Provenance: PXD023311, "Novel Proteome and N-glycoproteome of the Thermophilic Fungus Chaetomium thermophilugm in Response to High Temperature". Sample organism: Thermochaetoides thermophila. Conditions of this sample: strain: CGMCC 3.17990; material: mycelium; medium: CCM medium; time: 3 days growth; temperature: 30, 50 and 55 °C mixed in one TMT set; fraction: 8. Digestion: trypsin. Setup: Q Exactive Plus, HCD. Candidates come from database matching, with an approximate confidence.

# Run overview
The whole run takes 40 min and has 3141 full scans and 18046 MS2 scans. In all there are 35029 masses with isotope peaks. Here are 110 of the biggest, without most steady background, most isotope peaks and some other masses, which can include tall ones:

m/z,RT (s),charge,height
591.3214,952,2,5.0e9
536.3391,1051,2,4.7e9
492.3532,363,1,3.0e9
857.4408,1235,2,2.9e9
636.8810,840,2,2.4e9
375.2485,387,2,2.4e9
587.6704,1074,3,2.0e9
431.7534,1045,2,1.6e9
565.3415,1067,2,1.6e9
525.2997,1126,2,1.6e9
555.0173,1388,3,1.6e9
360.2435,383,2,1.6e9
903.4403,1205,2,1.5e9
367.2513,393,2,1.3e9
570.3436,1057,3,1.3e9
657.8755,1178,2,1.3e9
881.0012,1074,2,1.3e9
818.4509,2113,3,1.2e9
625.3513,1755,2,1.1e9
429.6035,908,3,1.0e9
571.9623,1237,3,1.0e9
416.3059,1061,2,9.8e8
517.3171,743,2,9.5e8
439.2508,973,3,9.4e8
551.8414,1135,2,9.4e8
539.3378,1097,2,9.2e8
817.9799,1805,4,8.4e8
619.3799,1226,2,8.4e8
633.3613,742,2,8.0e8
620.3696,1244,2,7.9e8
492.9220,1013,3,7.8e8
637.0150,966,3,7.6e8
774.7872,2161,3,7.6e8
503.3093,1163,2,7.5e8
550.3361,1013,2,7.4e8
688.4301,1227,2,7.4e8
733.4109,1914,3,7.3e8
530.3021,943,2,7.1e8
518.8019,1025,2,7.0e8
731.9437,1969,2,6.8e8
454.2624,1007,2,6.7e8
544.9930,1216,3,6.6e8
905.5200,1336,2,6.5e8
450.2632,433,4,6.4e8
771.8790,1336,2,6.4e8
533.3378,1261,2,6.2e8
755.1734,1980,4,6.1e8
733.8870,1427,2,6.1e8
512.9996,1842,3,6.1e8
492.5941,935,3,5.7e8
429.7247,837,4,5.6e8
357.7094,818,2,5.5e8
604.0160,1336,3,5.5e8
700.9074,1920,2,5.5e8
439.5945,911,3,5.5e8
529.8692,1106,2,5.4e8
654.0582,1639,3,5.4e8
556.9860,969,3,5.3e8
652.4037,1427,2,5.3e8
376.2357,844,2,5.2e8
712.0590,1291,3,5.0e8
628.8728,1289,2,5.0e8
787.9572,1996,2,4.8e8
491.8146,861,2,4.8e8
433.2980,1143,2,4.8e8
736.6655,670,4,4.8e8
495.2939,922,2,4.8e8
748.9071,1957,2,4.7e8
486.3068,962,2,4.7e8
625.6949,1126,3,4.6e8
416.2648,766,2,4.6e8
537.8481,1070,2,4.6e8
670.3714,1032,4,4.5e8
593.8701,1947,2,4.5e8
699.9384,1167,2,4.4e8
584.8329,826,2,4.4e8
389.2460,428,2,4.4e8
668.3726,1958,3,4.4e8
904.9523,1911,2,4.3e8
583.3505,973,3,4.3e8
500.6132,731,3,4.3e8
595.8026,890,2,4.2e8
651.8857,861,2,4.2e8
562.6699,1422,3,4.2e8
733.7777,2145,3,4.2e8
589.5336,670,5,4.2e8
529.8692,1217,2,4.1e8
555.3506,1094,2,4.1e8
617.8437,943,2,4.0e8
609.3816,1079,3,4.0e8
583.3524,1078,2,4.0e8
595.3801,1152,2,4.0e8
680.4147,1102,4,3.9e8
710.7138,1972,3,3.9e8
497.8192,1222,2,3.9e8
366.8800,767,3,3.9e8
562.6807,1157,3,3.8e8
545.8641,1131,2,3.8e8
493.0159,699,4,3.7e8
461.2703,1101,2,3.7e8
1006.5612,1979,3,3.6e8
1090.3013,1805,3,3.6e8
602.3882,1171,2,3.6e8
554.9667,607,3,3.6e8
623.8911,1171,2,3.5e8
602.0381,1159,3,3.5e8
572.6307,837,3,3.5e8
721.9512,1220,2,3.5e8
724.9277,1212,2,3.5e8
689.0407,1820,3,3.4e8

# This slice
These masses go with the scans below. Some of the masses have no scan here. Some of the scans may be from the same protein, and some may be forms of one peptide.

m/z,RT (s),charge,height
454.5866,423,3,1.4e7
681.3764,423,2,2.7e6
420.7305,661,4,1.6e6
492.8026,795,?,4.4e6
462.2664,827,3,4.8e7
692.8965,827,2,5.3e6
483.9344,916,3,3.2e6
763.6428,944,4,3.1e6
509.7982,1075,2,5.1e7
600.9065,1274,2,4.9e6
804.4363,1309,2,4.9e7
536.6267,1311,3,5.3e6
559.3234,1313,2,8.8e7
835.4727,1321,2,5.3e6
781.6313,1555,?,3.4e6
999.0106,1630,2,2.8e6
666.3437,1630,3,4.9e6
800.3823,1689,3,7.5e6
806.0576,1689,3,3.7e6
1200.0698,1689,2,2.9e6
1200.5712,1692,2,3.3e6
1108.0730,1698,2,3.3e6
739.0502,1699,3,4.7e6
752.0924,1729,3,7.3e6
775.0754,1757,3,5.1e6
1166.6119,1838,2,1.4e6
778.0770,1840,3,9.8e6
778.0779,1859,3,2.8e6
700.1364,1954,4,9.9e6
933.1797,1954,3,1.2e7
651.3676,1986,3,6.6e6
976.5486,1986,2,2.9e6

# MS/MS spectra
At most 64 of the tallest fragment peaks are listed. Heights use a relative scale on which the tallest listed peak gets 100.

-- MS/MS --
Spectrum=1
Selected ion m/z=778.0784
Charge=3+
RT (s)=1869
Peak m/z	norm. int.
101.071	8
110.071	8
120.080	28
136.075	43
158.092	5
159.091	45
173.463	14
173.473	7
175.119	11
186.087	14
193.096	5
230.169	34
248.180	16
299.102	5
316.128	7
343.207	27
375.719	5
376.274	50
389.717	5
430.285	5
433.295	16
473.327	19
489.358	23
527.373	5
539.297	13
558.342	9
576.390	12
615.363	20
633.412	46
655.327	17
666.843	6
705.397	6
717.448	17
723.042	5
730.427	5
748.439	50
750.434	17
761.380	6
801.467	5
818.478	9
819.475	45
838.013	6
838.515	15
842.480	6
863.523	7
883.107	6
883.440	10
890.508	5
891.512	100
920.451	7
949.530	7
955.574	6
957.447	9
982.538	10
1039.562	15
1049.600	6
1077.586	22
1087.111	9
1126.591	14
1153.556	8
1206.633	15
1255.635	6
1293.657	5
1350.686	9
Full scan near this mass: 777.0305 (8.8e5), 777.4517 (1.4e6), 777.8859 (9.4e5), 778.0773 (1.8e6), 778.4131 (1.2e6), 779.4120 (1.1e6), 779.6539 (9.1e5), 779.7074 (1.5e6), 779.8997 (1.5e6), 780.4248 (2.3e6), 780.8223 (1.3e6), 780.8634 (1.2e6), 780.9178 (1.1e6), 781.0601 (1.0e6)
Call: [TMT6plex]-SLQGYLWESGYAN[Deamidated]GSLK[TMT6plex]
Confidence: 0.99
From: Enolase-phosphatase E1 (UTR4, G0S509, Chaetomium thermophilum)
Assigned peaks:
mz,ion
376.27,y1+
489.36,y2+
576.39,y3+
633.41,y4+
748.44,y5+
819.48,y6+
982.54,y7+
1039.56,y8+
1126.59,y9+
1255.64,y10+
430.29,b2+
558.34,b3+
615.36,b4+
891.51,b6+
1077.59,b7+
1206.63,b8+
1293.66,b9+
1350.69,b10+
730.43,y5-H2O+
801.47,y6-H2O+
1049.60,a7+
158.09,internal QG-CO
186.09,internal QG
316.13,internal WE
101.07,immonium Q
136.08,immonium Y
159.09,immonium W
230.17,tag ion

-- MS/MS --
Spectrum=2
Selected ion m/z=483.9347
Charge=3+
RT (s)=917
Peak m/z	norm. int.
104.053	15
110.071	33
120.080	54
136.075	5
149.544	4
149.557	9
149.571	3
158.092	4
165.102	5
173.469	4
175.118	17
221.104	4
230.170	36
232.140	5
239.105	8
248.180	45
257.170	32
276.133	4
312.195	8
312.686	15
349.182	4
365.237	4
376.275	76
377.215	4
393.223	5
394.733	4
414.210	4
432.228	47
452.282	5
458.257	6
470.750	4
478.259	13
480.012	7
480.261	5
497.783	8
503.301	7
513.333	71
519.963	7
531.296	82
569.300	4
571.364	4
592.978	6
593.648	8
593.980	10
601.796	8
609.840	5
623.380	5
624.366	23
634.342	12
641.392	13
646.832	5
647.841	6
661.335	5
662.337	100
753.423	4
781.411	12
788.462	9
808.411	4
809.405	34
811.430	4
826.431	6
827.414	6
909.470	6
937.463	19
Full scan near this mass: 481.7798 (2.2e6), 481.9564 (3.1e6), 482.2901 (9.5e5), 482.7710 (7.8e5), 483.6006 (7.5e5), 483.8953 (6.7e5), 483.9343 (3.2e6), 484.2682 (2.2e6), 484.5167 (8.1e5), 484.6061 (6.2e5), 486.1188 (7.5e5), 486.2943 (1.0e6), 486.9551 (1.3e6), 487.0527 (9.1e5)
Call: [TMT6plex]-SDVMFQHK[TMT6plex]
Confidence: 0.99
From: Transmembrane GTPase-like protein (CTHT_0026580, G0S6K9, Chaetomium thermophilum)
Assigned peaks:
mz,ion
376.28,y1+
513.33,y2+
257.17,y2++
641.39,y3+
788.46,y4+
394.73,y4++
432.23,b2+
531.30,b3+
662.34,b4+
809.41,b5+
937.46,b6+
623.38,y3-H2O+
624.37,y3-NH3+
312.69,y3-NH3++
503.30,a3+
634.34,a4+
781.41,a5+
909.47,a6+
478.26,precursor-NH3+++
276.13,internal FQ
104.05,immonium M
110.07,immonium H
120.08,immonium F
230.17,tag ion

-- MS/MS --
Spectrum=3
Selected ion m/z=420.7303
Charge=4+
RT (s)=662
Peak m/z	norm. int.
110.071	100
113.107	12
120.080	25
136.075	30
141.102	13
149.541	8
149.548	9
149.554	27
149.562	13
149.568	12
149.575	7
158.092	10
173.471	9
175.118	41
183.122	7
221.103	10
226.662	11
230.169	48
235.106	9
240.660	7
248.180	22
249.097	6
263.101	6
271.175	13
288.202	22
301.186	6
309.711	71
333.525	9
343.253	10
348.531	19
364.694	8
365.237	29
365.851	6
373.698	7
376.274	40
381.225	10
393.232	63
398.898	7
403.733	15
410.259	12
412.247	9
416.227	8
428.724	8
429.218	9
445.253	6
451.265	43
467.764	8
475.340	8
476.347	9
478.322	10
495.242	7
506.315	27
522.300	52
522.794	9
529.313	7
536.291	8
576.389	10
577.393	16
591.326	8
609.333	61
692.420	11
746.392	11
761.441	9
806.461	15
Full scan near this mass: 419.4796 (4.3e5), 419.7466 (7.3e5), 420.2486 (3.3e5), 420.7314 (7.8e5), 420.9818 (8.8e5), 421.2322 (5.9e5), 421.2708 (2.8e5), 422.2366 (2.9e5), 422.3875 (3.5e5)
Call: [TMT6plex]-E[Carbamidomethyl]ASTAQDMLAK[TMT6plex]
Confidence: 0.35
Close rivals: something unlisted - 0.65
From: Putative oxysterol binding protein (CTHT_0051110, G0SDA8, Chaetomium thermophilum), if the peptide is right
Assigned peaks:
mz,ion
376.27,y1+
806.46,y5+
403.73,y5++
467.76,y6++
416.23,b1+
746.39,b5+
230.17,tag ion

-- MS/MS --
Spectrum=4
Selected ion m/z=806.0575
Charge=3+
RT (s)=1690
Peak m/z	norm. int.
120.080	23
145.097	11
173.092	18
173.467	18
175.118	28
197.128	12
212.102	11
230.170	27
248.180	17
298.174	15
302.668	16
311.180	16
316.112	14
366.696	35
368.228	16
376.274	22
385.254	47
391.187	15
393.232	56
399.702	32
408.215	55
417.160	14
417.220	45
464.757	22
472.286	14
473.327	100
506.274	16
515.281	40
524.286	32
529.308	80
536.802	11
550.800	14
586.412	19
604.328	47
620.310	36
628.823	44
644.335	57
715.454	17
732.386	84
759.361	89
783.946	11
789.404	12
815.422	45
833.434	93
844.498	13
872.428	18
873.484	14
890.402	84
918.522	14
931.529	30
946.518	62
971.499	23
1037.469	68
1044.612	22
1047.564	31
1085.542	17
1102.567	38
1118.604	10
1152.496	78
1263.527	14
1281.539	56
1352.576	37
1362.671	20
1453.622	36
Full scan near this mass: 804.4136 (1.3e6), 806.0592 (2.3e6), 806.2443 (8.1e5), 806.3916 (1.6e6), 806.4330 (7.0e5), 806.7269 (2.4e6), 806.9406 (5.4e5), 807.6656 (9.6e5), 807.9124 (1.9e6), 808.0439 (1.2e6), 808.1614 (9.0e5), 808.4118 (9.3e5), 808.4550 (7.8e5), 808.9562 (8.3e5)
Call: [TMT6plex]-YPNQTLTAEDFM[Oxidation]DDGSPIR isolated at M+1
Confidence: 0.90
From: Putative oxysterol binding protein (CTHT_0051110, G0SDA8, Chaetomium thermophilum)
Assigned peaks:
mz,ion
175.12,y1+
385.25,y3+
472.29,y4+
529.31,y5+
644.34,y6+
759.36,y7+
393.23,b1+
604.33,b3+
732.39,b4+
833.43,b5+
946.52,b6+
1047.56,b7+
1118.60,b8+
1362.67,b10+
368.23,y3-NH3+
815.42,b5-H2O+
918.52,a6+
298.17,internal SPI
316.11,internal AED
417.16,internal TAED
120.08,immonium F
230.17,tag ion

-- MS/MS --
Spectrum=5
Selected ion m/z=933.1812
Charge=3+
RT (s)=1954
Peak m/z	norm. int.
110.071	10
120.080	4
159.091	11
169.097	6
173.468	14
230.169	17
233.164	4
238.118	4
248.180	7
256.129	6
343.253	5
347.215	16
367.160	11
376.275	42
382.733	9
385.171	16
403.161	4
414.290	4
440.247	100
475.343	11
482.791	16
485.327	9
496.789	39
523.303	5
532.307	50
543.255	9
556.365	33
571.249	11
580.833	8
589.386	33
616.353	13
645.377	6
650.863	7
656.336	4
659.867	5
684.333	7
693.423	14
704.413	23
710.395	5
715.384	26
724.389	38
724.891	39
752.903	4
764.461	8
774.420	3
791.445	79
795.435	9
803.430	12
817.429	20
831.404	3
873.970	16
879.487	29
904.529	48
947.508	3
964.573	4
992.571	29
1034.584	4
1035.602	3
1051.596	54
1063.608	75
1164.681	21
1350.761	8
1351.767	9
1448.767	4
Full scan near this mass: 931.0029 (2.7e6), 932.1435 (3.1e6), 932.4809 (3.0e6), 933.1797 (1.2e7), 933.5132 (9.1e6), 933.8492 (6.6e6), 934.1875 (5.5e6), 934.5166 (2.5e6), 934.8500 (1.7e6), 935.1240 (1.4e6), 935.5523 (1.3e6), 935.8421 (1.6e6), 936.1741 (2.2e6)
Call: [TMT6plex]-IAAAHADLAPASEWLFLSDNVK[TMT6plex]
Confidence: 0.99
From: Enolase-phosphatase E1 (UTR4, G0S509, Chaetomium thermophilum)
Assigned peaks:
mz,ion
376.28,y1+
475.34,y2+
589.39,y3+
704.41,y4+
791.45,y5+
904.53,y6+
1051.60,y7+
1164.68,y8+
1350.76,y9+
343.25,b1+
414.29,b2+
485.33,b3+
556.37,b4+
693.42,b5+
347.22,b5++
764.46,b6+
382.73,b6++
879.49,b7+
440.25,b7++
992.57,b8+
496.79,b8++
1063.61,b9+
532.31,b9++
580.83,b10++
616.35,b11++
659.87,b12++
724.39,b13++
817.43,b14++
873.97,b15++
947.51,b16++
774.42,y5-NH3+
523.30,b9-H2O++
650.86,b12-H2O++
715.38,b13-H2O++
964.57,a8+
169.10,internal AP
238.12,internal PAS-H2O
256.13,internal PAS
385.17,internal PASE
403.16,internal SEW
571.25,internal PASEW
684.33,internal PASEWL
110.07,immonium H
120.08,immonium F
159.09,immonium W
230.17,tag ion
724.89,b13++ isotope
1351.77,y9+ isotope

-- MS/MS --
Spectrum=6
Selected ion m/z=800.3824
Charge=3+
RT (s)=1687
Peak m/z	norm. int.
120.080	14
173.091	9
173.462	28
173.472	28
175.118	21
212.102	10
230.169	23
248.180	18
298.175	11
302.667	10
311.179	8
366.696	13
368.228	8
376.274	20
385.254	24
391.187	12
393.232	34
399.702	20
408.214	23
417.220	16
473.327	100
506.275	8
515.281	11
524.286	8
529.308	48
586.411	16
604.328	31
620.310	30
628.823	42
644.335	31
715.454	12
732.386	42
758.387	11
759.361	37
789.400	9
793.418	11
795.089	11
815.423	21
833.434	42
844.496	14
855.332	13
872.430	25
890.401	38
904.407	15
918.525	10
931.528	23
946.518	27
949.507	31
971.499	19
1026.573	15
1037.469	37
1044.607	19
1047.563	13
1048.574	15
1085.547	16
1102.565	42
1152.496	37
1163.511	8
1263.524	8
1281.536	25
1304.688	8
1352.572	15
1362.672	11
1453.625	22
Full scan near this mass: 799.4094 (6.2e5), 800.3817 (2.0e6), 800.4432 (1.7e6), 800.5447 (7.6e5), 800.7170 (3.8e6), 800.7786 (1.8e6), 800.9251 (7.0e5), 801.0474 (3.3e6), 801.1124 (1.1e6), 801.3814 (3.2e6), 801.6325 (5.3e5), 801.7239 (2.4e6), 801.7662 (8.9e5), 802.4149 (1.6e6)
Call: [TMT6plex]-YPNQTLTAEDFMDDGSPIR
Confidence: 0.99
From: Putative oxysterol binding protein (CTHT_0051110, G0SDA8, Chaetomium thermophilum)
Assigned peaks:
mz,ion
175.12,y1+
385.25,y3+
529.31,y5+
644.34,y6+
759.36,y7+
890.40,y8+
1037.47,y9+
1152.50,y10+
1281.54,y11+
1352.57,y12+
1453.63,y13+
393.23,b1+
604.33,b3+
732.39,b4+
833.43,b5+
946.52,b6+
1047.56,b7+
1362.67,b10+
368.23,y3-NH3+
1263.52,y11-H2O+
815.42,b5-H2O+
918.53,a6+
173.09,internal TA
212.10,internal PN
298.18,internal SPI
120.08,immonium F
230.17,tag ion
1048.57,b7+ isotope

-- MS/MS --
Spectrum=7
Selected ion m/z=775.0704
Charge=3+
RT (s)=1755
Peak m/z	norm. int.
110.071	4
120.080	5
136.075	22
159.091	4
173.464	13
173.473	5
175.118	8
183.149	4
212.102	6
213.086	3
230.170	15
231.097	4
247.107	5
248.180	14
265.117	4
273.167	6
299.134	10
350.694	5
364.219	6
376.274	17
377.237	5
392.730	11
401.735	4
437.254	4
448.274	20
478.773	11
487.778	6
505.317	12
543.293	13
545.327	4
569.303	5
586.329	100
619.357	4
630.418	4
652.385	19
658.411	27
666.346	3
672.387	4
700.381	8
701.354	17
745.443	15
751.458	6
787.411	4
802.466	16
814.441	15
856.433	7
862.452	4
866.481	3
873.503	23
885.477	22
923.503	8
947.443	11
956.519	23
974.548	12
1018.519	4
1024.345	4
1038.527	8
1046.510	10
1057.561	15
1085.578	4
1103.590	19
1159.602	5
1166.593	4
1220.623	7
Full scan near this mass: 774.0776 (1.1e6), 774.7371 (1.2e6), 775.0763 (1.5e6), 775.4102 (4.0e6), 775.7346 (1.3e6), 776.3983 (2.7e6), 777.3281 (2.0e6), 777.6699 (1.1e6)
Call: [TMT6plex]-FAPISGATEYTAAIDPINSR
Confidence: 0.99
From: P68 RBP/TagC-like beta-propeller domain-containing protein (CTHT_0065190, G0SG64, Chaetomium thermophilum)
Assigned peaks:
mz,ion
175.12,y1+
586.33,y5+
701.35,y6+
814.44,y7+
885.48,y8+
956.52,y9+
1057.56,y10+
1220.62,y11+
377.24,b1+
448.27,b2+
545.33,b3+
658.41,b4+
745.44,b5+
802.47,b6+
873.50,b7+
974.55,b8+
1103.59,b9+
569.30,y5-NH3+
1085.58,b9-H2O+
630.42,a4+
213.09,internal DP
231.10,internal TE
247.11,internal YT-H2O
265.12,internal YT
120.08,immonium F
136.08,immonium Y
230.17,tag ion

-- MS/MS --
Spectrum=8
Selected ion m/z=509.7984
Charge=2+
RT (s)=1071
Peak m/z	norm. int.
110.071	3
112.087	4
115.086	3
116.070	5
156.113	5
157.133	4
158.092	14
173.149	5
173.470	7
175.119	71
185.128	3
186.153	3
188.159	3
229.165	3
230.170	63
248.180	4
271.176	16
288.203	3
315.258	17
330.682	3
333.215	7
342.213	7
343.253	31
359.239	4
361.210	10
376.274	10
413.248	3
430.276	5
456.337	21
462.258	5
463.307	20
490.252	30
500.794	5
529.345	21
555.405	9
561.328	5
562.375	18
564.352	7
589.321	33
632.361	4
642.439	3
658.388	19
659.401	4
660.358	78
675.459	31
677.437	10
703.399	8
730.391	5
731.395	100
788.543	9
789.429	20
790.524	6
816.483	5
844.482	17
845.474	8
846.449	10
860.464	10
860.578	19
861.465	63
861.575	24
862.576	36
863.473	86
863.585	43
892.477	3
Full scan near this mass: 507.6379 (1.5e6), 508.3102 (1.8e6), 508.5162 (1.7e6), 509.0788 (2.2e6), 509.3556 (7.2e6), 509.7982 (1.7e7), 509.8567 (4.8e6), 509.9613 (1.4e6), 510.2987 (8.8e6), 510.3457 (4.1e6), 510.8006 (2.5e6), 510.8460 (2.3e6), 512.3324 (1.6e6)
Call: [TMT6plex]-MEVAALR
Confidence: 0.99
From: Ribosomal protein L18-like protein (CTHT_0045230, G0S9B5, Chaetomium thermophilum)
Assigned peaks:
mz,ion
175.12,y1+
288.20,y2+
359.24,y3+
430.28,y4+
529.35,y5+
658.39,y6+
361.21,b1+
490.25,b2+
589.32,b3+
660.36,b4+
731.40,b5+
844.48,b6+
158.09,y1-NH3+
271.18,y2-NH3+
342.21,y3-NH3+
413.25,y4-NH3+
333.22,a1+
462.26,a2+
561.33,a3+
632.36,a4+
703.40,a5+
816.48,a6+
500.79,precursor-H2O++
157.13,internal AL-CO
185.13,internal AL
112.09,immonium R-NH3
230.17,tag ion

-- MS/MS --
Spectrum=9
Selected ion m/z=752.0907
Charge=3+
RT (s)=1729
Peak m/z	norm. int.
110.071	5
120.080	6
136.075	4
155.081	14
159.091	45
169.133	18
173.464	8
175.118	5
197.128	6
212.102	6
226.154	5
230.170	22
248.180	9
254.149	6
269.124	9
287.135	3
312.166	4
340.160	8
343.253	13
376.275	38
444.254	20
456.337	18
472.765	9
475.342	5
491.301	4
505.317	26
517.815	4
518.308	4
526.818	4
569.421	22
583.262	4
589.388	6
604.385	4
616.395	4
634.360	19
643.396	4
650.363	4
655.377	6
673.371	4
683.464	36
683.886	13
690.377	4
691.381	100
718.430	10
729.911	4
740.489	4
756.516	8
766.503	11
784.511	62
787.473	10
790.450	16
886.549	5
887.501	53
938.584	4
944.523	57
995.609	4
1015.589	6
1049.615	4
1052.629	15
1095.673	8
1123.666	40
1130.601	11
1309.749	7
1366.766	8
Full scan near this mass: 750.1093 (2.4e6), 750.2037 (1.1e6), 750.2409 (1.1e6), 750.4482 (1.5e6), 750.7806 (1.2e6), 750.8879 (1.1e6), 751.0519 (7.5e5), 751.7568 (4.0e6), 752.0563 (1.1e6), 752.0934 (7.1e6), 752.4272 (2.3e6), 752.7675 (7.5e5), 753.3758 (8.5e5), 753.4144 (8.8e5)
Call: [TMT6plex]-IIINTPGGGAWGPVGEEK[TMT6plex] isolated at M+1
Confidence: 0.99
From: Putative oxysterol binding protein (CTHT_0051110, G0SDA8, Chaetomium thermophilum)
Assigned peaks:
mz,ion
376.28,y1+
505.32,y2+
634.36,y3+
691.38,y4+
790.45,y5+
887.50,y6+
444.25,y6++
944.52,y7+
472.77,y7++
1130.60,y8+
343.25,b1+
456.34,b2+
569.42,b3+
683.46,b4+
784.51,b5+
938.58,b7+
995.61,b8+
1052.63,b9+
1123.67,b10+
1309.75,b11+
1366.77,b12+
673.37,y4-H2O+
766.50,b5-H2O+
756.52,a5+
1095.67,a10+
155.08,internal PG
169.13,internal PV-CO
197.13,internal PV
212.10,internal PGG
254.15,internal GPV
269.12,internal PGGG
340.16,internal PGGGA
159.09,immonium W
230.17,tag ion

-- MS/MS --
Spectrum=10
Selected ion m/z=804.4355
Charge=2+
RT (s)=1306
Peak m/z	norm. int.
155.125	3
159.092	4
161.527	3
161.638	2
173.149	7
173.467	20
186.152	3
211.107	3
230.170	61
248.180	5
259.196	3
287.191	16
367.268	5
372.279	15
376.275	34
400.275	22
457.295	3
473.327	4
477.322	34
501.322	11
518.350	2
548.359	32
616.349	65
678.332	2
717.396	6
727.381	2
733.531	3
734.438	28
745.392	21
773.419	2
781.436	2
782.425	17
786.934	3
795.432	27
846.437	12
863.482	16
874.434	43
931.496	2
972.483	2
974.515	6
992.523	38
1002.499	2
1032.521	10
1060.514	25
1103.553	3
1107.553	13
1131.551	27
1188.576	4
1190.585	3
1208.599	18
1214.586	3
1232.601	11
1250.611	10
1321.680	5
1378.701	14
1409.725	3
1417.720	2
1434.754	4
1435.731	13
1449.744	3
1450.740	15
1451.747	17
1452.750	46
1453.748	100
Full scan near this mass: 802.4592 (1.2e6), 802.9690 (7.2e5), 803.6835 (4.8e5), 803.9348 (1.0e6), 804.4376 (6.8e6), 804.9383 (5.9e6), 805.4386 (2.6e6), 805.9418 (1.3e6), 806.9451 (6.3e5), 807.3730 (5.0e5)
Call: [TMT6plex]-GLTDEEWATK[TMT6plex]
Confidence: 0.99
From: L-serine ammonia-lyase (CTHT_0061490, G0SFB8, Chaetomium thermophilum)
Assigned peaks:
mz,ion
376.28,y1+
477.32,y2+
548.36,y3+
734.44,y4+
863.48,y5+
992.52,y6+
1107.55,y7+
1208.60,y8+
1321.68,y9+
287.19,b1+
400.28,b2+
501.32,b3+
616.35,b4+
745.39,b5+
874.43,b6+
1060.51,b7+
1131.55,b8+
1232.60,b9+
974.52,y6-H2O+
1190.59,y8-H2O+
727.38,b5-H2O+
1214.59,b9-H2O+
259.20,a1+
372.28,a2+
473.33,a3+
717.40,a5+
846.44,a6+
1032.52,a7+
1103.55,a8+
795.43,precursor-H2O++
159.09,immonium W
230.17,tag ion

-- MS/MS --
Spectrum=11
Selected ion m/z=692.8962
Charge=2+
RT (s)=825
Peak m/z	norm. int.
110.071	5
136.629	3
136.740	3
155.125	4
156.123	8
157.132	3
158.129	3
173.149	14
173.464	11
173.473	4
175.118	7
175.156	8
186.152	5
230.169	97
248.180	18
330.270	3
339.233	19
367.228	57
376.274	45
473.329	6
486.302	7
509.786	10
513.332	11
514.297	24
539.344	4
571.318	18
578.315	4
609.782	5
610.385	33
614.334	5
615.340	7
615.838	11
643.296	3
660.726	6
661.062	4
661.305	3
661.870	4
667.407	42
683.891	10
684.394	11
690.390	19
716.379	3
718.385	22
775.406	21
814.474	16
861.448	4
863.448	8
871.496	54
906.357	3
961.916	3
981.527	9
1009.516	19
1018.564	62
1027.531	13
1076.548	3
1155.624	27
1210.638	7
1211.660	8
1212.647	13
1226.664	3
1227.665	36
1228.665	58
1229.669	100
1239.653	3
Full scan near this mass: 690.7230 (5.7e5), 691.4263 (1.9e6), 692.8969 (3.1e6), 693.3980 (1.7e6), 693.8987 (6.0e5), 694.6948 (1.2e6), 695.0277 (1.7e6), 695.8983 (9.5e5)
Call: [TMT6plex]-HFGFGPHK[TMT6plex]
Confidence: 0.99
From: Ribosomal protein L18-like protein (CTHT_0045230, G0S9B5, Chaetomium thermophilum)
Assigned peaks:
mz,ion
376.27,y1+
513.33,y2+
610.39,y3+
667.41,y4+
814.47,y5+
871.50,y6+
1018.56,y7+
509.79,y7++
367.23,b1+
514.30,b2+
571.32,b3+
718.39,b4+
775.41,b5+
1009.52,b7+
339.23,a1+
486.30,a2+
690.39,a4+
981.53,a7+
683.89,precursor-H2O++
110.07,immonium H
230.17,tag ion
684.39,precursor-H2O++ isotope

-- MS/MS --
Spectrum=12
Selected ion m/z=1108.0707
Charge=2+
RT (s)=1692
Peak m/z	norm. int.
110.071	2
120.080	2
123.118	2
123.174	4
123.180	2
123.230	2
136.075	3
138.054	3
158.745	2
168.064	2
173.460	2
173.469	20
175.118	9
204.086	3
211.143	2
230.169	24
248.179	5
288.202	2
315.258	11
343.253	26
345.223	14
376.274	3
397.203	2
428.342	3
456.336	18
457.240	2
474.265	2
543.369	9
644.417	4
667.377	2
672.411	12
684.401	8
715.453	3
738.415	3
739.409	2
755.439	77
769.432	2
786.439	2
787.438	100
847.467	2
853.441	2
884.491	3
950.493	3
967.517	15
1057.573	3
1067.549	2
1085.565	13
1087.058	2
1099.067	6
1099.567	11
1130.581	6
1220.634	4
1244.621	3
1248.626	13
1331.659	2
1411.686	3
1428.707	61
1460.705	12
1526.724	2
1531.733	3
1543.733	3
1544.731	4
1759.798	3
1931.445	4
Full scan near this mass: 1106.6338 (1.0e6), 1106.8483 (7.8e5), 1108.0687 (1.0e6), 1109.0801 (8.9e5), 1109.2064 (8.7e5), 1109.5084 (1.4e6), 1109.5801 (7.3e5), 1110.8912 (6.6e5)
Call: [TMT6plex]-LLSEDPSNYPDAPLEGIR
Confidence: 0.99
From: Putative oxysterol binding protein (CTHT_0051110, G0SDA8, Chaetomium thermophilum)
Assigned peaks:
mz,ion
175.12,y1+
288.20,y2+
345.22,y3+
474.27,y4+
684.40,y6+
755.44,y7+
967.52,y9+
1130.58,y10+
1244.62,y11+
1331.66,y12+
1428.71,y13+
1543.73,y14+
1759.80,y16+
343.25,b1+
456.34,b2+
543.37,b3+
672.41,b4+
787.44,b5+
884.49,b6+
1085.57,b8+
1248.63,b9+
1460.71,b11+
1531.73,b12+
457.24,y4-NH3+
667.38,y6-NH3+
738.42,y7-NH3+
853.44,y8-NH3+
950.49,y9-NH3+
1411.69,y13-NH3+
769.43,b5-H2O+
1067.55,b8-H2O+
315.26,a1+
428.34,a2+
644.42,a4+
1057.57,a8+
1220.63,a9+
1099.07,precursor-H2O++
1099.57,precursor-NH3++
211.14,internal PL
136.08,immonium Y
230.17,tag ion
1544.73,y14+ isotope

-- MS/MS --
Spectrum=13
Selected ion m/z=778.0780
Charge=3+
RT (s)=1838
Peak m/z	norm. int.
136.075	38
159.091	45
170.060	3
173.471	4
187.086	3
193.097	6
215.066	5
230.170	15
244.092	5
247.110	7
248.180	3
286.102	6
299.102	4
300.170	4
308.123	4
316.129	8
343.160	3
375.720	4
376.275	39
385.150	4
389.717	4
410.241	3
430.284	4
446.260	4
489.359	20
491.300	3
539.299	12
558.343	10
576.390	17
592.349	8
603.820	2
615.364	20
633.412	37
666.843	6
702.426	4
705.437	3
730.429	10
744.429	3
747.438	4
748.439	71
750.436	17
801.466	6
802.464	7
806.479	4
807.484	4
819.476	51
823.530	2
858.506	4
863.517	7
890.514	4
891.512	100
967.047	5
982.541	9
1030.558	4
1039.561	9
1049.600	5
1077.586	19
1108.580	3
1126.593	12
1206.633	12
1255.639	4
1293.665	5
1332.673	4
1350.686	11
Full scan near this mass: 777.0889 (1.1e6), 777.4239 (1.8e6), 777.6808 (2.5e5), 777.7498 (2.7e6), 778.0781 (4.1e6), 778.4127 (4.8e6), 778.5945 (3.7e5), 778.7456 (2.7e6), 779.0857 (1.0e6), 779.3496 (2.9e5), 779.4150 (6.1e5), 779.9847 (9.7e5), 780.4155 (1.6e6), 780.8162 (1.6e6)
Same precursor as scan 1. Recurring here: that scan's y3+, y4+, y5+, y6+, y7+, y8+, y9+ and y10+.
Call: [TMT6plex]-SLQGYLWESGYAN[Deamidated]GSLK[TMT6plex]
Confidence: 0.99
From: Enolase-phosphatase E1 (UTR4, G0S509, Chaetomium thermophilum)
Assigned peaks:
mz,ion
376.28,y1+
489.36,y2+
576.39,y3+
633.41,y4+
748.44,y5+
819.48,y6+
410.24,y6++
982.54,y7+
1039.56,y8+
1126.59,y9+
1255.64,y10+
430.28,b2+
558.34,b3+
615.36,b4+
891.51,b6+
1077.59,b7+
1206.63,b8+
1293.67,b9+
1350.69,b10+
730.43,y5-H2O+
801.47,y6-H2O+
1108.58,y9-H2O+
1332.67,b10-H2O+
863.52,a6+
1049.60,a7+
244.09,internal AN[Deamidated]G
300.17,internal LW
308.12,internal SGY
316.13,internal WE
136.08,immonium Y
159.09,immonium W
230.17,tag ion
802.46,y6-H2O+ isotope

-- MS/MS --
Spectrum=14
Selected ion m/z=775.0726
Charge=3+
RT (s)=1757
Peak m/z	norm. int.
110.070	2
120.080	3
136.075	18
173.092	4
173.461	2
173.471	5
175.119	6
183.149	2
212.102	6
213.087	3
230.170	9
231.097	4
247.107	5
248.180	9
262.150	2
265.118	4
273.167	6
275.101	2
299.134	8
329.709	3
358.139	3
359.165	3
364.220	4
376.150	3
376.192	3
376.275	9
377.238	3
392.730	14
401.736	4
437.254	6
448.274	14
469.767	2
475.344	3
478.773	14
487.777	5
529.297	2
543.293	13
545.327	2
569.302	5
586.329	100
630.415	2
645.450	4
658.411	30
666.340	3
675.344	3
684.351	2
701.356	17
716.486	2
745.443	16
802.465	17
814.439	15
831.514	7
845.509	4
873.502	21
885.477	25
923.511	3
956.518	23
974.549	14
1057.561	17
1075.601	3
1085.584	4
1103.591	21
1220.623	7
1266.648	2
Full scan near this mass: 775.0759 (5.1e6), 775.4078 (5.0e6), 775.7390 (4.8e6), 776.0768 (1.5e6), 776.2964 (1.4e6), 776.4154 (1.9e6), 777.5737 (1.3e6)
The same precursor as scan 7 and at about the same time. The peaks in common include scan 7's y1+, y5+, y6+, y7+, y8+, y9+, y10+ and y11+.
Call: [TMT6plex]-FAPISGATEYTAAIDPINSR
Confidence: 0.99
From: P68 RBP/TagC-like beta-propeller domain-containing protein (CTHT_0065190, G0SG64, Chaetomium thermophilum)
Assigned peaks:
mz,ion
175.12,y1+
262.15,y2+
376.19,y3+
586.33,y5+
701.36,y6+
814.44,y7+
885.48,y8+
956.52,y9+
1057.56,y10+
1220.62,y11+
377.24,b1+
448.27,b2+
545.33,b3+
658.41,b4+
745.44,b5+
802.47,b6+
873.50,b7+
974.55,b8+
1103.59,b9+
1266.65,b10+
359.17,y3-NH3+
569.30,y5-NH3+
1085.58,b9-H2O+
630.42,a4+
845.51,a7+
1075.60,a9+
173.09,internal AT
213.09,internal DP
231.10,internal TE
247.11,internal YT-H2O
265.12,internal YT
120.08,immonium F
136.08,immonium Y
230.17,tag ion

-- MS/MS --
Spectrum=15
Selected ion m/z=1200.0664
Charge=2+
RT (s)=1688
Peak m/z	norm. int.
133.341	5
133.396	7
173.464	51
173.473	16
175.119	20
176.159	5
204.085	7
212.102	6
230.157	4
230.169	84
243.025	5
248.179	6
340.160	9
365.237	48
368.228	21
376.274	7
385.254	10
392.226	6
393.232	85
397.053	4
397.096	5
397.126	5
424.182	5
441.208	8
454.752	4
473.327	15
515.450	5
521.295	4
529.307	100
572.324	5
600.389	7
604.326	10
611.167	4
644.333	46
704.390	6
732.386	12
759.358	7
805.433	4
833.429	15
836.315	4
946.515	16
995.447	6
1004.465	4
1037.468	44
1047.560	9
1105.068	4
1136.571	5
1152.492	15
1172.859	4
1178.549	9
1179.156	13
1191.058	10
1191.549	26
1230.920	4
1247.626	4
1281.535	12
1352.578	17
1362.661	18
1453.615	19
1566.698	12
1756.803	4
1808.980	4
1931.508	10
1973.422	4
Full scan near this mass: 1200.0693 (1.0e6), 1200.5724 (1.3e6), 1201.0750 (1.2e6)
Same neutral mass as scan 6, in a different charge state and at about the same time. The peaks in common include that scan's y5+, y6+, y7+, y9+, y10+, y11+, y12+ and y13+.
Call: [TMT6plex]-YPNQTLTAEDFMDDGSPIR
Confidence: 0.99
From: Putative oxysterol binding protein (CTHT_0051110, G0SDA8, Chaetomium thermophilum)
Assigned peaks:
mz,ion
175.12,y1+
385.25,y3+
529.31,y5+
644.33,y6+
759.36,y7+
1037.47,y9+
1152.49,y10+
1281.54,y11+
1352.58,y12+
1453.62,y13+
1566.70,y14+
393.23,b1+
604.33,b3+
732.39,b4+
833.43,b5+
946.52,b6+
1047.56,b7+
1362.66,b10+
368.23,y3-NH3+
995.45,y18-NH3++
365.24,a1+
704.39,a4+
805.43,a5+
1191.06,precursor-H2O++
1191.55,precursor-NH3++
212.10,internal PN
340.16,internal PNQ
441.21,internal PNQT
230.17,tag ion

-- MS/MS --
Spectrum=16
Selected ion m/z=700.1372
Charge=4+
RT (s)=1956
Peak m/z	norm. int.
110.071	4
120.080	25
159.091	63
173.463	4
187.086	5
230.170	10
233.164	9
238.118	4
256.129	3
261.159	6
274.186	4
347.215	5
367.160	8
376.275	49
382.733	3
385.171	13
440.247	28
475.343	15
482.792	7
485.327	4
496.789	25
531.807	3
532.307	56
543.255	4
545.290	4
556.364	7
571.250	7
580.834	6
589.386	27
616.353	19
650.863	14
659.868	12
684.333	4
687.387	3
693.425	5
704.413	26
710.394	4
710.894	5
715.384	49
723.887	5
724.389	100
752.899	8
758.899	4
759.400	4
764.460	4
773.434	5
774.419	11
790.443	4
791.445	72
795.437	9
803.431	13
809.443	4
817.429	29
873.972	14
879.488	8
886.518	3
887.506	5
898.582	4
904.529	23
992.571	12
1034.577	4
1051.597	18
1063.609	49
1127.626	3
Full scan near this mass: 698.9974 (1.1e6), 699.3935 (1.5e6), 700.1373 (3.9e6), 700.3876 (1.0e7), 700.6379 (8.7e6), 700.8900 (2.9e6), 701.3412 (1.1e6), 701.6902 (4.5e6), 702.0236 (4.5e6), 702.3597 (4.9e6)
Same neutral mass as scan 5, at another charge and at about the same time. Shared peaks include that scan's b15++, y1+, y2+, y3+, y4+, y5+, y6+ and y7+.
Call: [TMT6plex]-IAAAHADLAPASEWLFLSDNVK[TMT6plex]
Confidence: 0.99
From: Enolase-phosphatase E1 (UTR4, G0S509, Chaetomium thermophilum)
Assigned peaks:
mz,ion
376.28,y1+
475.34,y2+
589.39,y3+
704.41,y4+
791.45,y5+
904.53,y6+
1051.60,y7+
485.33,b3+
556.36,b4+
693.43,b5+
347.22,b5++
764.46,b6+
382.73,b6++
879.49,b7+
440.25,b7++
992.57,b8+
496.79,b8++
1063.61,b9+
532.31,b9++
580.83,b10++
616.35,b11++
659.87,b12++
724.39,b13++
817.43,b14++
873.97,b15++
687.39,y4-NH3+
773.43,y5-H2O+
774.42,y5-NH3+
886.52,y6-H2O+
887.51,y6-NH3+
1034.58,y7-NH3+
650.86,b12-H2O++
715.38,b13-H2O++
233.16,internal LF-CO
238.12,internal PAS-H2O
256.13,internal PAS
261.16,internal LF
385.17,internal PASE
571.25,internal PASEW
684.33,internal PASEWL
110.07,immonium H
120.08,immonium F
159.09,immonium W
230.17,tag ion

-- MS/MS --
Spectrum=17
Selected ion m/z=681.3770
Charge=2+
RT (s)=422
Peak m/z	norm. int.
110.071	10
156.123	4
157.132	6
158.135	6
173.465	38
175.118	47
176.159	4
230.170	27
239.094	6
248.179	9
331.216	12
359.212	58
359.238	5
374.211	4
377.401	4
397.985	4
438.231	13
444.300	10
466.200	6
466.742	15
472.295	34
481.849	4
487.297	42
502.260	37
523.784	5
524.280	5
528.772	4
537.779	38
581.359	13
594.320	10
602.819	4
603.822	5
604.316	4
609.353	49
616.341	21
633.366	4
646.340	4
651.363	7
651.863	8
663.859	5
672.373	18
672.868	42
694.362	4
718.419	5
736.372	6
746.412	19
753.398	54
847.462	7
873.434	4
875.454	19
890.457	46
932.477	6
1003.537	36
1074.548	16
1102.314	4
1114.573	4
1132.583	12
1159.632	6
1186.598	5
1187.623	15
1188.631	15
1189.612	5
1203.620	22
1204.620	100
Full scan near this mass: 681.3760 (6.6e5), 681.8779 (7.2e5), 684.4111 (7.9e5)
Call: [TMT6plex]-ELHHEGAAIR
Confidence: 0.99
From: Putative oxysterol binding protein (CTHT_0051110, G0SDA8, Chaetomium thermophilum)
Assigned peaks:
mz,ion
175.12,y1+
359.24,y3+
487.30,y5+
616.34,y6+
753.40,y7+
890.46,y8+
1003.54,y9+
359.21,b1+
472.30,b2+
609.35,b3+
746.41,b4+
875.45,b5+
438.23,b5++
932.48,b6+
466.74,b6++
502.26,b7++
1074.55,b8+
537.78,b8++
1187.62,b9+
594.32,b9++
736.37,y7-NH3+
873.43,y8-NH3+
528.77,b8-H2O++
331.22,a1+
444.30,a2+
581.36,a3+
718.42,a4+
847.46,a5+
1159.63,a9+
672.37,precursor-H2O++
672.87,precursor-NH3++
110.07,immonium H
230.17,tag ion
1188.63,b9+ isotope

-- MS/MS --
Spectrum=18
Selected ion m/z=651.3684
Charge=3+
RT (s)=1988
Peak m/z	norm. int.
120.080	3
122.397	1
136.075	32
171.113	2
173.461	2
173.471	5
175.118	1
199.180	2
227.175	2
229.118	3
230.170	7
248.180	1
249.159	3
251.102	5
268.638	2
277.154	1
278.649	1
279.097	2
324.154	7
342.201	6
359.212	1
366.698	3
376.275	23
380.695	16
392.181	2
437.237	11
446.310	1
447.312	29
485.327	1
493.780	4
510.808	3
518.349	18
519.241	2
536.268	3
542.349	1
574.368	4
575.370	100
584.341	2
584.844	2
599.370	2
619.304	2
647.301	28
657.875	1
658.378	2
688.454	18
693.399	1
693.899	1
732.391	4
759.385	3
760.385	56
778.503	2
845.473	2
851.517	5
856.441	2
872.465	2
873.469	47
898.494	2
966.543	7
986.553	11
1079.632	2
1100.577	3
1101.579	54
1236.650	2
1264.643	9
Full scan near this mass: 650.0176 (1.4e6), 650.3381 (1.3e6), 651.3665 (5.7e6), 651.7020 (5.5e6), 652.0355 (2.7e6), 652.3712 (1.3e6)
Call: [TMT6plex]-EC[Carbamidomethyl]QLLIDYLGAAK[TMT6plex]
Confidence: 0.99
From: Aspartokinase (CTHT_0067780, G0SGW2, Chaetomium thermophilum)
Assigned peaks:
mz,ion
376.28,y1+
447.31,y2+
518.35,y3+
575.37,y4+
688.45,y5+
851.52,y6+
966.54,y7+
1079.63,y8+
359.21,b1+
519.24,b2+
647.30,b3+
760.39,b4+
873.47,b5+
986.55,b6+
1101.58,b7+
1264.64,b8+
856.44,b5-NH3+
619.30,a3+
732.39,a4+
845.47,a5+
1236.65,a8+
171.11,internal LG
199.18,internal LL-CO
227.18,internal LL
229.12,internal ID
249.16,internal YL-CO
251.10,internal DY-CO
277.15,internal YL
279.10,internal DY
342.20,internal LID
392.18,internal IDY
136.08,immonium Y
230.17,tag ion

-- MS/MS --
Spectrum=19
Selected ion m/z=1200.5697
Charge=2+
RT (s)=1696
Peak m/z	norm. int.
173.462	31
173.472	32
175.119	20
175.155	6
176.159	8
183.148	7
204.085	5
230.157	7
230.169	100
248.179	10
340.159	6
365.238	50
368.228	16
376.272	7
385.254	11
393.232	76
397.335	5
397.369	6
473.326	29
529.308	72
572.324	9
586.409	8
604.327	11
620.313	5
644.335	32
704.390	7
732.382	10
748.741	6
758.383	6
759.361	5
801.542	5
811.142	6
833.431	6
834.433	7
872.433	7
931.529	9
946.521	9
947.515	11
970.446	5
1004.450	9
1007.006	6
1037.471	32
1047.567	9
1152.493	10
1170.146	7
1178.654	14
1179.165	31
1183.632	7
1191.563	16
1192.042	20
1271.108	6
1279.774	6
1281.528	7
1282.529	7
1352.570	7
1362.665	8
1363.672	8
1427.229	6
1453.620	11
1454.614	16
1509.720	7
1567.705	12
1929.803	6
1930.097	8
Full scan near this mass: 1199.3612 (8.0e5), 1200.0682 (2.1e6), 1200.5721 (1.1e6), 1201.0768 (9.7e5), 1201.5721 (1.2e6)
Call: [TMT6plex]-YPNQTLTAEDFMDDGSPIR isolated at M+1
Confidence: 0.99
From: Putative oxysterol binding protein (CTHT_0051110, G0SDA8, Chaetomium thermophilum)
Assigned peaks:
mz,ion
175.12,y1+
385.25,y3+
529.31,y5+
644.34,y6+
759.36,y7+
1037.47,y9+
1152.49,y10+
1281.53,y11+
1352.57,y12+
1453.62,y13+
393.23,b1+
604.33,b3+
732.38,b4+
833.43,b5+
946.52,b6+
1047.57,b7+
1362.67,b10+
1509.72,b11+
368.23,y3-NH3+
365.24,a1+
704.39,a4+
1191.56,precursor-NH3++
340.16,internal PNQ
230.17,tag ion
834.43,b5+ isotope
1282.53,y11+ isotope
1363.67,b10+ isotope
1454.61,y13+ isotope

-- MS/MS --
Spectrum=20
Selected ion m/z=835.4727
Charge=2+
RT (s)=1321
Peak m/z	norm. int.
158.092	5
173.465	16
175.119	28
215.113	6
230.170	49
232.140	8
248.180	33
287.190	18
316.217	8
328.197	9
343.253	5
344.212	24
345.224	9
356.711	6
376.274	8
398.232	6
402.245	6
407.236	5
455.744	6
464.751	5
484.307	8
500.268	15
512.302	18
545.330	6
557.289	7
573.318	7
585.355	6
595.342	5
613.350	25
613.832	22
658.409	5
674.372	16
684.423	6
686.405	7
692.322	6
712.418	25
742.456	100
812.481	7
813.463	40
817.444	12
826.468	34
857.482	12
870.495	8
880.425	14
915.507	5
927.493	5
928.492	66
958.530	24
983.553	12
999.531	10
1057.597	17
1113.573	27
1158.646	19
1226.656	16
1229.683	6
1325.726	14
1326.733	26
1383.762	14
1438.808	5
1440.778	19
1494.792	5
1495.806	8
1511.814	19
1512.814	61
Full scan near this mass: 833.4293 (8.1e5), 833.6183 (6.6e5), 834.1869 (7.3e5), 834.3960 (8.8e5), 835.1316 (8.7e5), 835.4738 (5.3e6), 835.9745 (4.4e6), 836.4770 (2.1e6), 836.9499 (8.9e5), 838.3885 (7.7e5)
Call: [TMT6plex]-GGPATVTDANLVLGR
Confidence: 0.99
From: Putative oxysterol binding protein (CTHT_0051110, G0SDA8, Chaetomium thermophilum)
Assigned peaks:
mz,ion
175.12,y1+
232.14,y2+
345.22,y3+
742.46,y7+
857.48,y8+
958.53,y9+
1057.60,y10+
1158.65,y11+
1229.68,y12+
1326.73,y13+
1383.76,y14+
287.19,b1+
344.21,b2+
512.30,b4+
613.35,b5+
712.42,b6+
813.46,b7+
928.49,b8+
999.53,b9+
1113.57,b10+
1226.66,b11+
1325.73,b12+
1438.81,b13+
158.09,y1-NH3+
215.11,y2-NH3+
328.20,y3-NH3+
595.34,b5-H2O+
316.22,a2+
484.31,a4+
585.36,a5+
684.42,a6+
826.47,precursor-H2O++
230.17,tag ion

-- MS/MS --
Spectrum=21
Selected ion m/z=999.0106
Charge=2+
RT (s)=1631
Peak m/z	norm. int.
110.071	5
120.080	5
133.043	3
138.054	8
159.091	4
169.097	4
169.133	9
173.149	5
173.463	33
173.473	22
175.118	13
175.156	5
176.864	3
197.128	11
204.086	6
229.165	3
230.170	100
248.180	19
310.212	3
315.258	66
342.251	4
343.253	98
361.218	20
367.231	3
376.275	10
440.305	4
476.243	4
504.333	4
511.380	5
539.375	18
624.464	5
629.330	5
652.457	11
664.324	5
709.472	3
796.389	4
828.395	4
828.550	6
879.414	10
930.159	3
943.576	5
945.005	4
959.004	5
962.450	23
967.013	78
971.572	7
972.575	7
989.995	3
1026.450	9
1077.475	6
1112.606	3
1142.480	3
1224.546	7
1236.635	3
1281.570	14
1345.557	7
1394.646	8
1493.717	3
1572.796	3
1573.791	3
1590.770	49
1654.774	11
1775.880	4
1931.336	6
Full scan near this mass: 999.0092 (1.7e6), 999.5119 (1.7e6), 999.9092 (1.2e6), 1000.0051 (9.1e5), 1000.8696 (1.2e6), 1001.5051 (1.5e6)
Call: [TMT6plex]-IPVIGFDM[Oxidation]GGTSTDVSR
Confidence: 0.99
From: Putative oxysterol binding protein (CTHT_0051110, G0SDA8, Chaetomium thermophilum)
Assigned peaks:
mz,ion
175.12,y1+
361.22,y3+
476.24,y4+
664.32,y6+
879.41,y9+
1026.45,y10+
1345.56,y13+
1654.77,y16+
343.25,b1+
440.31,b2+
539.38,b3+
652.46,b4+
709.47,b5+
971.57,b7+
962.45,y10-CH4SO+
1077.48,y11-CH4SO+
1224.55,y12-CH4SO+
1281.57,y13-CH4SO+
1394.65,y14-CH4SO+
1493.72,y15-CH4SO+
1590.77,y16-CH4SO+
1572.80,b14-CH4SO+
315.26,a1+
511.38,a3+
624.46,a4+
943.58,a7+
967.01,precursor-CH4SO++
310.21,internal PVI
367.23,internal PVIG
629.33,internal PVIGFD
120.08,immonium F
230.17,tag ion
972.58,b7+ isotope
1573.79,b14-CH4SO+ isotope

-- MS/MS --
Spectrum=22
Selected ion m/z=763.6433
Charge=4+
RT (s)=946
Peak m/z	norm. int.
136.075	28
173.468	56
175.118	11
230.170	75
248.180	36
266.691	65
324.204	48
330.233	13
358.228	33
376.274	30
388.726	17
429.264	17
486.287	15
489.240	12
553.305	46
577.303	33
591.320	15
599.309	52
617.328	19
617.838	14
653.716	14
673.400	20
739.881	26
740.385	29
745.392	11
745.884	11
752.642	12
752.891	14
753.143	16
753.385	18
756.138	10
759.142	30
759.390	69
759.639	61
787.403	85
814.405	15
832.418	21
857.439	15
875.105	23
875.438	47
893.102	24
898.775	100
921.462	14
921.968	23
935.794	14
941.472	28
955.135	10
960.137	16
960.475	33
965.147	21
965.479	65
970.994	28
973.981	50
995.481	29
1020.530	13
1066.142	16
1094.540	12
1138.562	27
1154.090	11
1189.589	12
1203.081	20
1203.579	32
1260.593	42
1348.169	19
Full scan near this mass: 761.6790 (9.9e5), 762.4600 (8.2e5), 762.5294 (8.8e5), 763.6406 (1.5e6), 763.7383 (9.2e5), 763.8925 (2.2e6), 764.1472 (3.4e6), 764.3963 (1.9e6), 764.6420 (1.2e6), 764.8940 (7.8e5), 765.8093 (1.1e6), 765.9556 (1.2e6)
Call: [TMT6plex]-QAGMQSYVVERPGNAELSEEDRK[TMT6plex]
Confidence: 0.99
From: Enolase-phosphatase E1 (UTR4, G0S509, Chaetomium thermophilum)
Assigned peaks:
mz,ion
376.27,y1+
266.69,y2++
324.20,y3++
388.73,y4++
553.31,y7++
787.40,y12++
577.30,y13+++
1154.09,y18++
875.11,y21+++
898.78,y22+++
358.23,b1+
429.26,b2+
486.29,b3+
617.33,b4+
745.39,b5+
832.42,b6+
995.48,b7+
1094.54,b8+
739.88,b11++
973.98,b16++
1138.56,b19++
1203.08,b20++
1260.59,b21++
921.46,y14-NH3++
970.99,y15-NH3++
1020.53,y16-NH3++
599.31,b4-H2O+
814.41,b6-H2O+
330.23,a1+
759.14,precursor-H2O++++
759.39,precursor-NH3++++
136.08,immonium Y
230.17,tag ion
740.39,b11++ isotope
759.64,precursor-NH3++++ isotope
875.44,y21+++ isotope
921.97,y14-NH3++ isotope
1203.58,b20++ isotope

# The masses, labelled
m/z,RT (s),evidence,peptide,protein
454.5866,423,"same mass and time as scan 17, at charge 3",[TMT6plex]-ELHHEGAAIR,Putative oxysterol binding protein (G0SDA8)
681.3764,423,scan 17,[TMT6plex]-ELHHEGAAIR,Putative oxysterol binding protein (G0SDA8)
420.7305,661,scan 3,[TMT6plex]-E[Carbamidomethyl]ASTAQDMLAK[TMT6plex] (only a guess),"Putative oxysterol binding protein (G0SDA8), if the peptide is right"
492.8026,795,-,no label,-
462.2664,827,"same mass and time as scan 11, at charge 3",[TMT6plex]-HFGFGPHK[TMT6plex],Ribosomal protein L18-like protein (G0S9B5)
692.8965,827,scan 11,[TMT6plex]-HFGFGPHK[TMT6plex],Ribosomal protein L18-like protein (G0S9B5)
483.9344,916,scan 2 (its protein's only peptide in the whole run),[TMT6plex]-SDVMFQHK[TMT6plex],Transmembrane GTPase-like protein (G0S6K9) (rests on one peptide)
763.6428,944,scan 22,[TMT6plex]-QAGMQSYVVERPGNAELSEEDRK[TMT6plex],UTR4
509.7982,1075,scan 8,[TMT6plex]-MEVAALR,Ribosomal protein L18-like protein (G0S9B5)
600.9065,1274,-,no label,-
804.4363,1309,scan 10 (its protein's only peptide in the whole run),[TMT6plex]-GLTDEEWATK[TMT6plex],L-serine ammonia-lyase (G0SFB8) (rests on one peptide)
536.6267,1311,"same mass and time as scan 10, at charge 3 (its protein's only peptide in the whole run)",[TMT6plex]-GLTDEEWATK[TMT6plex],L-serine ammonia-lyase (G0SFB8) (rests on one peptide)
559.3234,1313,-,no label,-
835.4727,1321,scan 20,[TMT6plex]-GGPATVTDANLVLGR,Putative oxysterol binding protein (G0SDA8)
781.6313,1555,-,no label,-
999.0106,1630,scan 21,[TMT6plex]-IPVIGFDM[Oxidation]GGTSTDVSR,Putative oxysterol binding protein (G0SDA8)
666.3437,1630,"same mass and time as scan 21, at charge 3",[TMT6plex]-IPVIGFDM[Oxidation]GGTSTDVSR,Putative oxysterol binding protein (G0SDA8)
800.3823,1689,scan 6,[TMT6plex]-YPNQTLTAEDFMDDGSPIR,Putative oxysterol binding protein (G0SDA8)
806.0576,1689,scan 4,[TMT6plex]-YPNQTLTAEDFM[Oxidation]DDGSPIR isolated at M+1,Putative oxysterol binding protein (G0SDA8)
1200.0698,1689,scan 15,[TMT6plex]-YPNQTLTAEDFMDDGSPIR,Putative oxysterol binding protein (G0SDA8)
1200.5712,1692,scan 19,[TMT6plex]-YPNQTLTAEDFMDDGSPIR isolated at M+1,Putative oxysterol binding protein (G0SDA8)
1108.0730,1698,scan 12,[TMT6plex]-LLSEDPSNYPDAPLEGIR,Putative oxysterol binding protein (G0SDA8)
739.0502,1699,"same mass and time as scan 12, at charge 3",[TMT6plex]-LLSEDPSNYPDAPLEGIR,Putative oxysterol binding protein (G0SDA8)
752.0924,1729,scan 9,[TMT6plex]-IIINTPGGGAWGPVGEEK[TMT6plex] isolated at M+1,Putative oxysterol binding protein (G0SDA8)
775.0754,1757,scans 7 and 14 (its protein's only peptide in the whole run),[TMT6plex]-FAPISGATEYTAAIDPINSR,P68 RBP/TagC-like beta-propeller domain-containing protein (G0SG64) (rests on one peptide)
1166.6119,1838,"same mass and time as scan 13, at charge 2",[TMT6plex]-SLQGYLWESGYAN[Deamidated]GSLK[TMT6plex],UTR4
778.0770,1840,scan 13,[TMT6plex]-SLQGYLWESGYAN[Deamidated]GSLK[TMT6plex],UTR4
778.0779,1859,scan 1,[TMT6plex]-SLQGYLWESGYAN[Deamidated]GSLK[TMT6plex],UTR4
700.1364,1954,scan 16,[TMT6plex]-IAAAHADLAPASEWLFLSDNVK[TMT6plex],UTR4
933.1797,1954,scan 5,[TMT6plex]-IAAAHADLAPASEWLFLSDNVK[TMT6plex],UTR4
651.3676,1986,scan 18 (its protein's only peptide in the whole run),[TMT6plex]-EC[Carbamidomethyl]QLLIDYLGAAK[TMT6plex],Aspartokinase (G0SGW2) (rests on one peptide)
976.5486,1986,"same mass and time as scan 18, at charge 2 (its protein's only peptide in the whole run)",[TMT6plex]-EC[Carbamidomethyl]QLLIDYLGAAK[TMT6plex],Aspartokinase (G0SGW2) (rests on one peptide)

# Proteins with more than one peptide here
- Scans 1, 5, 13, 16 and 22: 3 peptides of Enolase-phosphatase E1 (UTR4, G0S509, Chaetomium thermophilum). These scans cover residues 85-101, 173-194 and 201-223 of its 234 residues.
- Scans 4, 6, 9, 12, 15, 17, 19, 20 and 21: 6 peptides of Putative oxysterol binding protein (CTHT_0051110, G0SDA8, Chaetomium thermophilum). These scans cover residues 1073-1090, 1373-1389, 1452-1466, 1941-1950, 2044-2062 and 2350-2367 of its 2394 residues. Scan 3 may belong here too.
- Scans 8 and 11: 2 peptides of Ribosomal protein L18-like protein (CTHT_0045230, G0S9B5, Chaetomium thermophilum). These scans cover residues 126-132 and 179-186 of its 213 residues.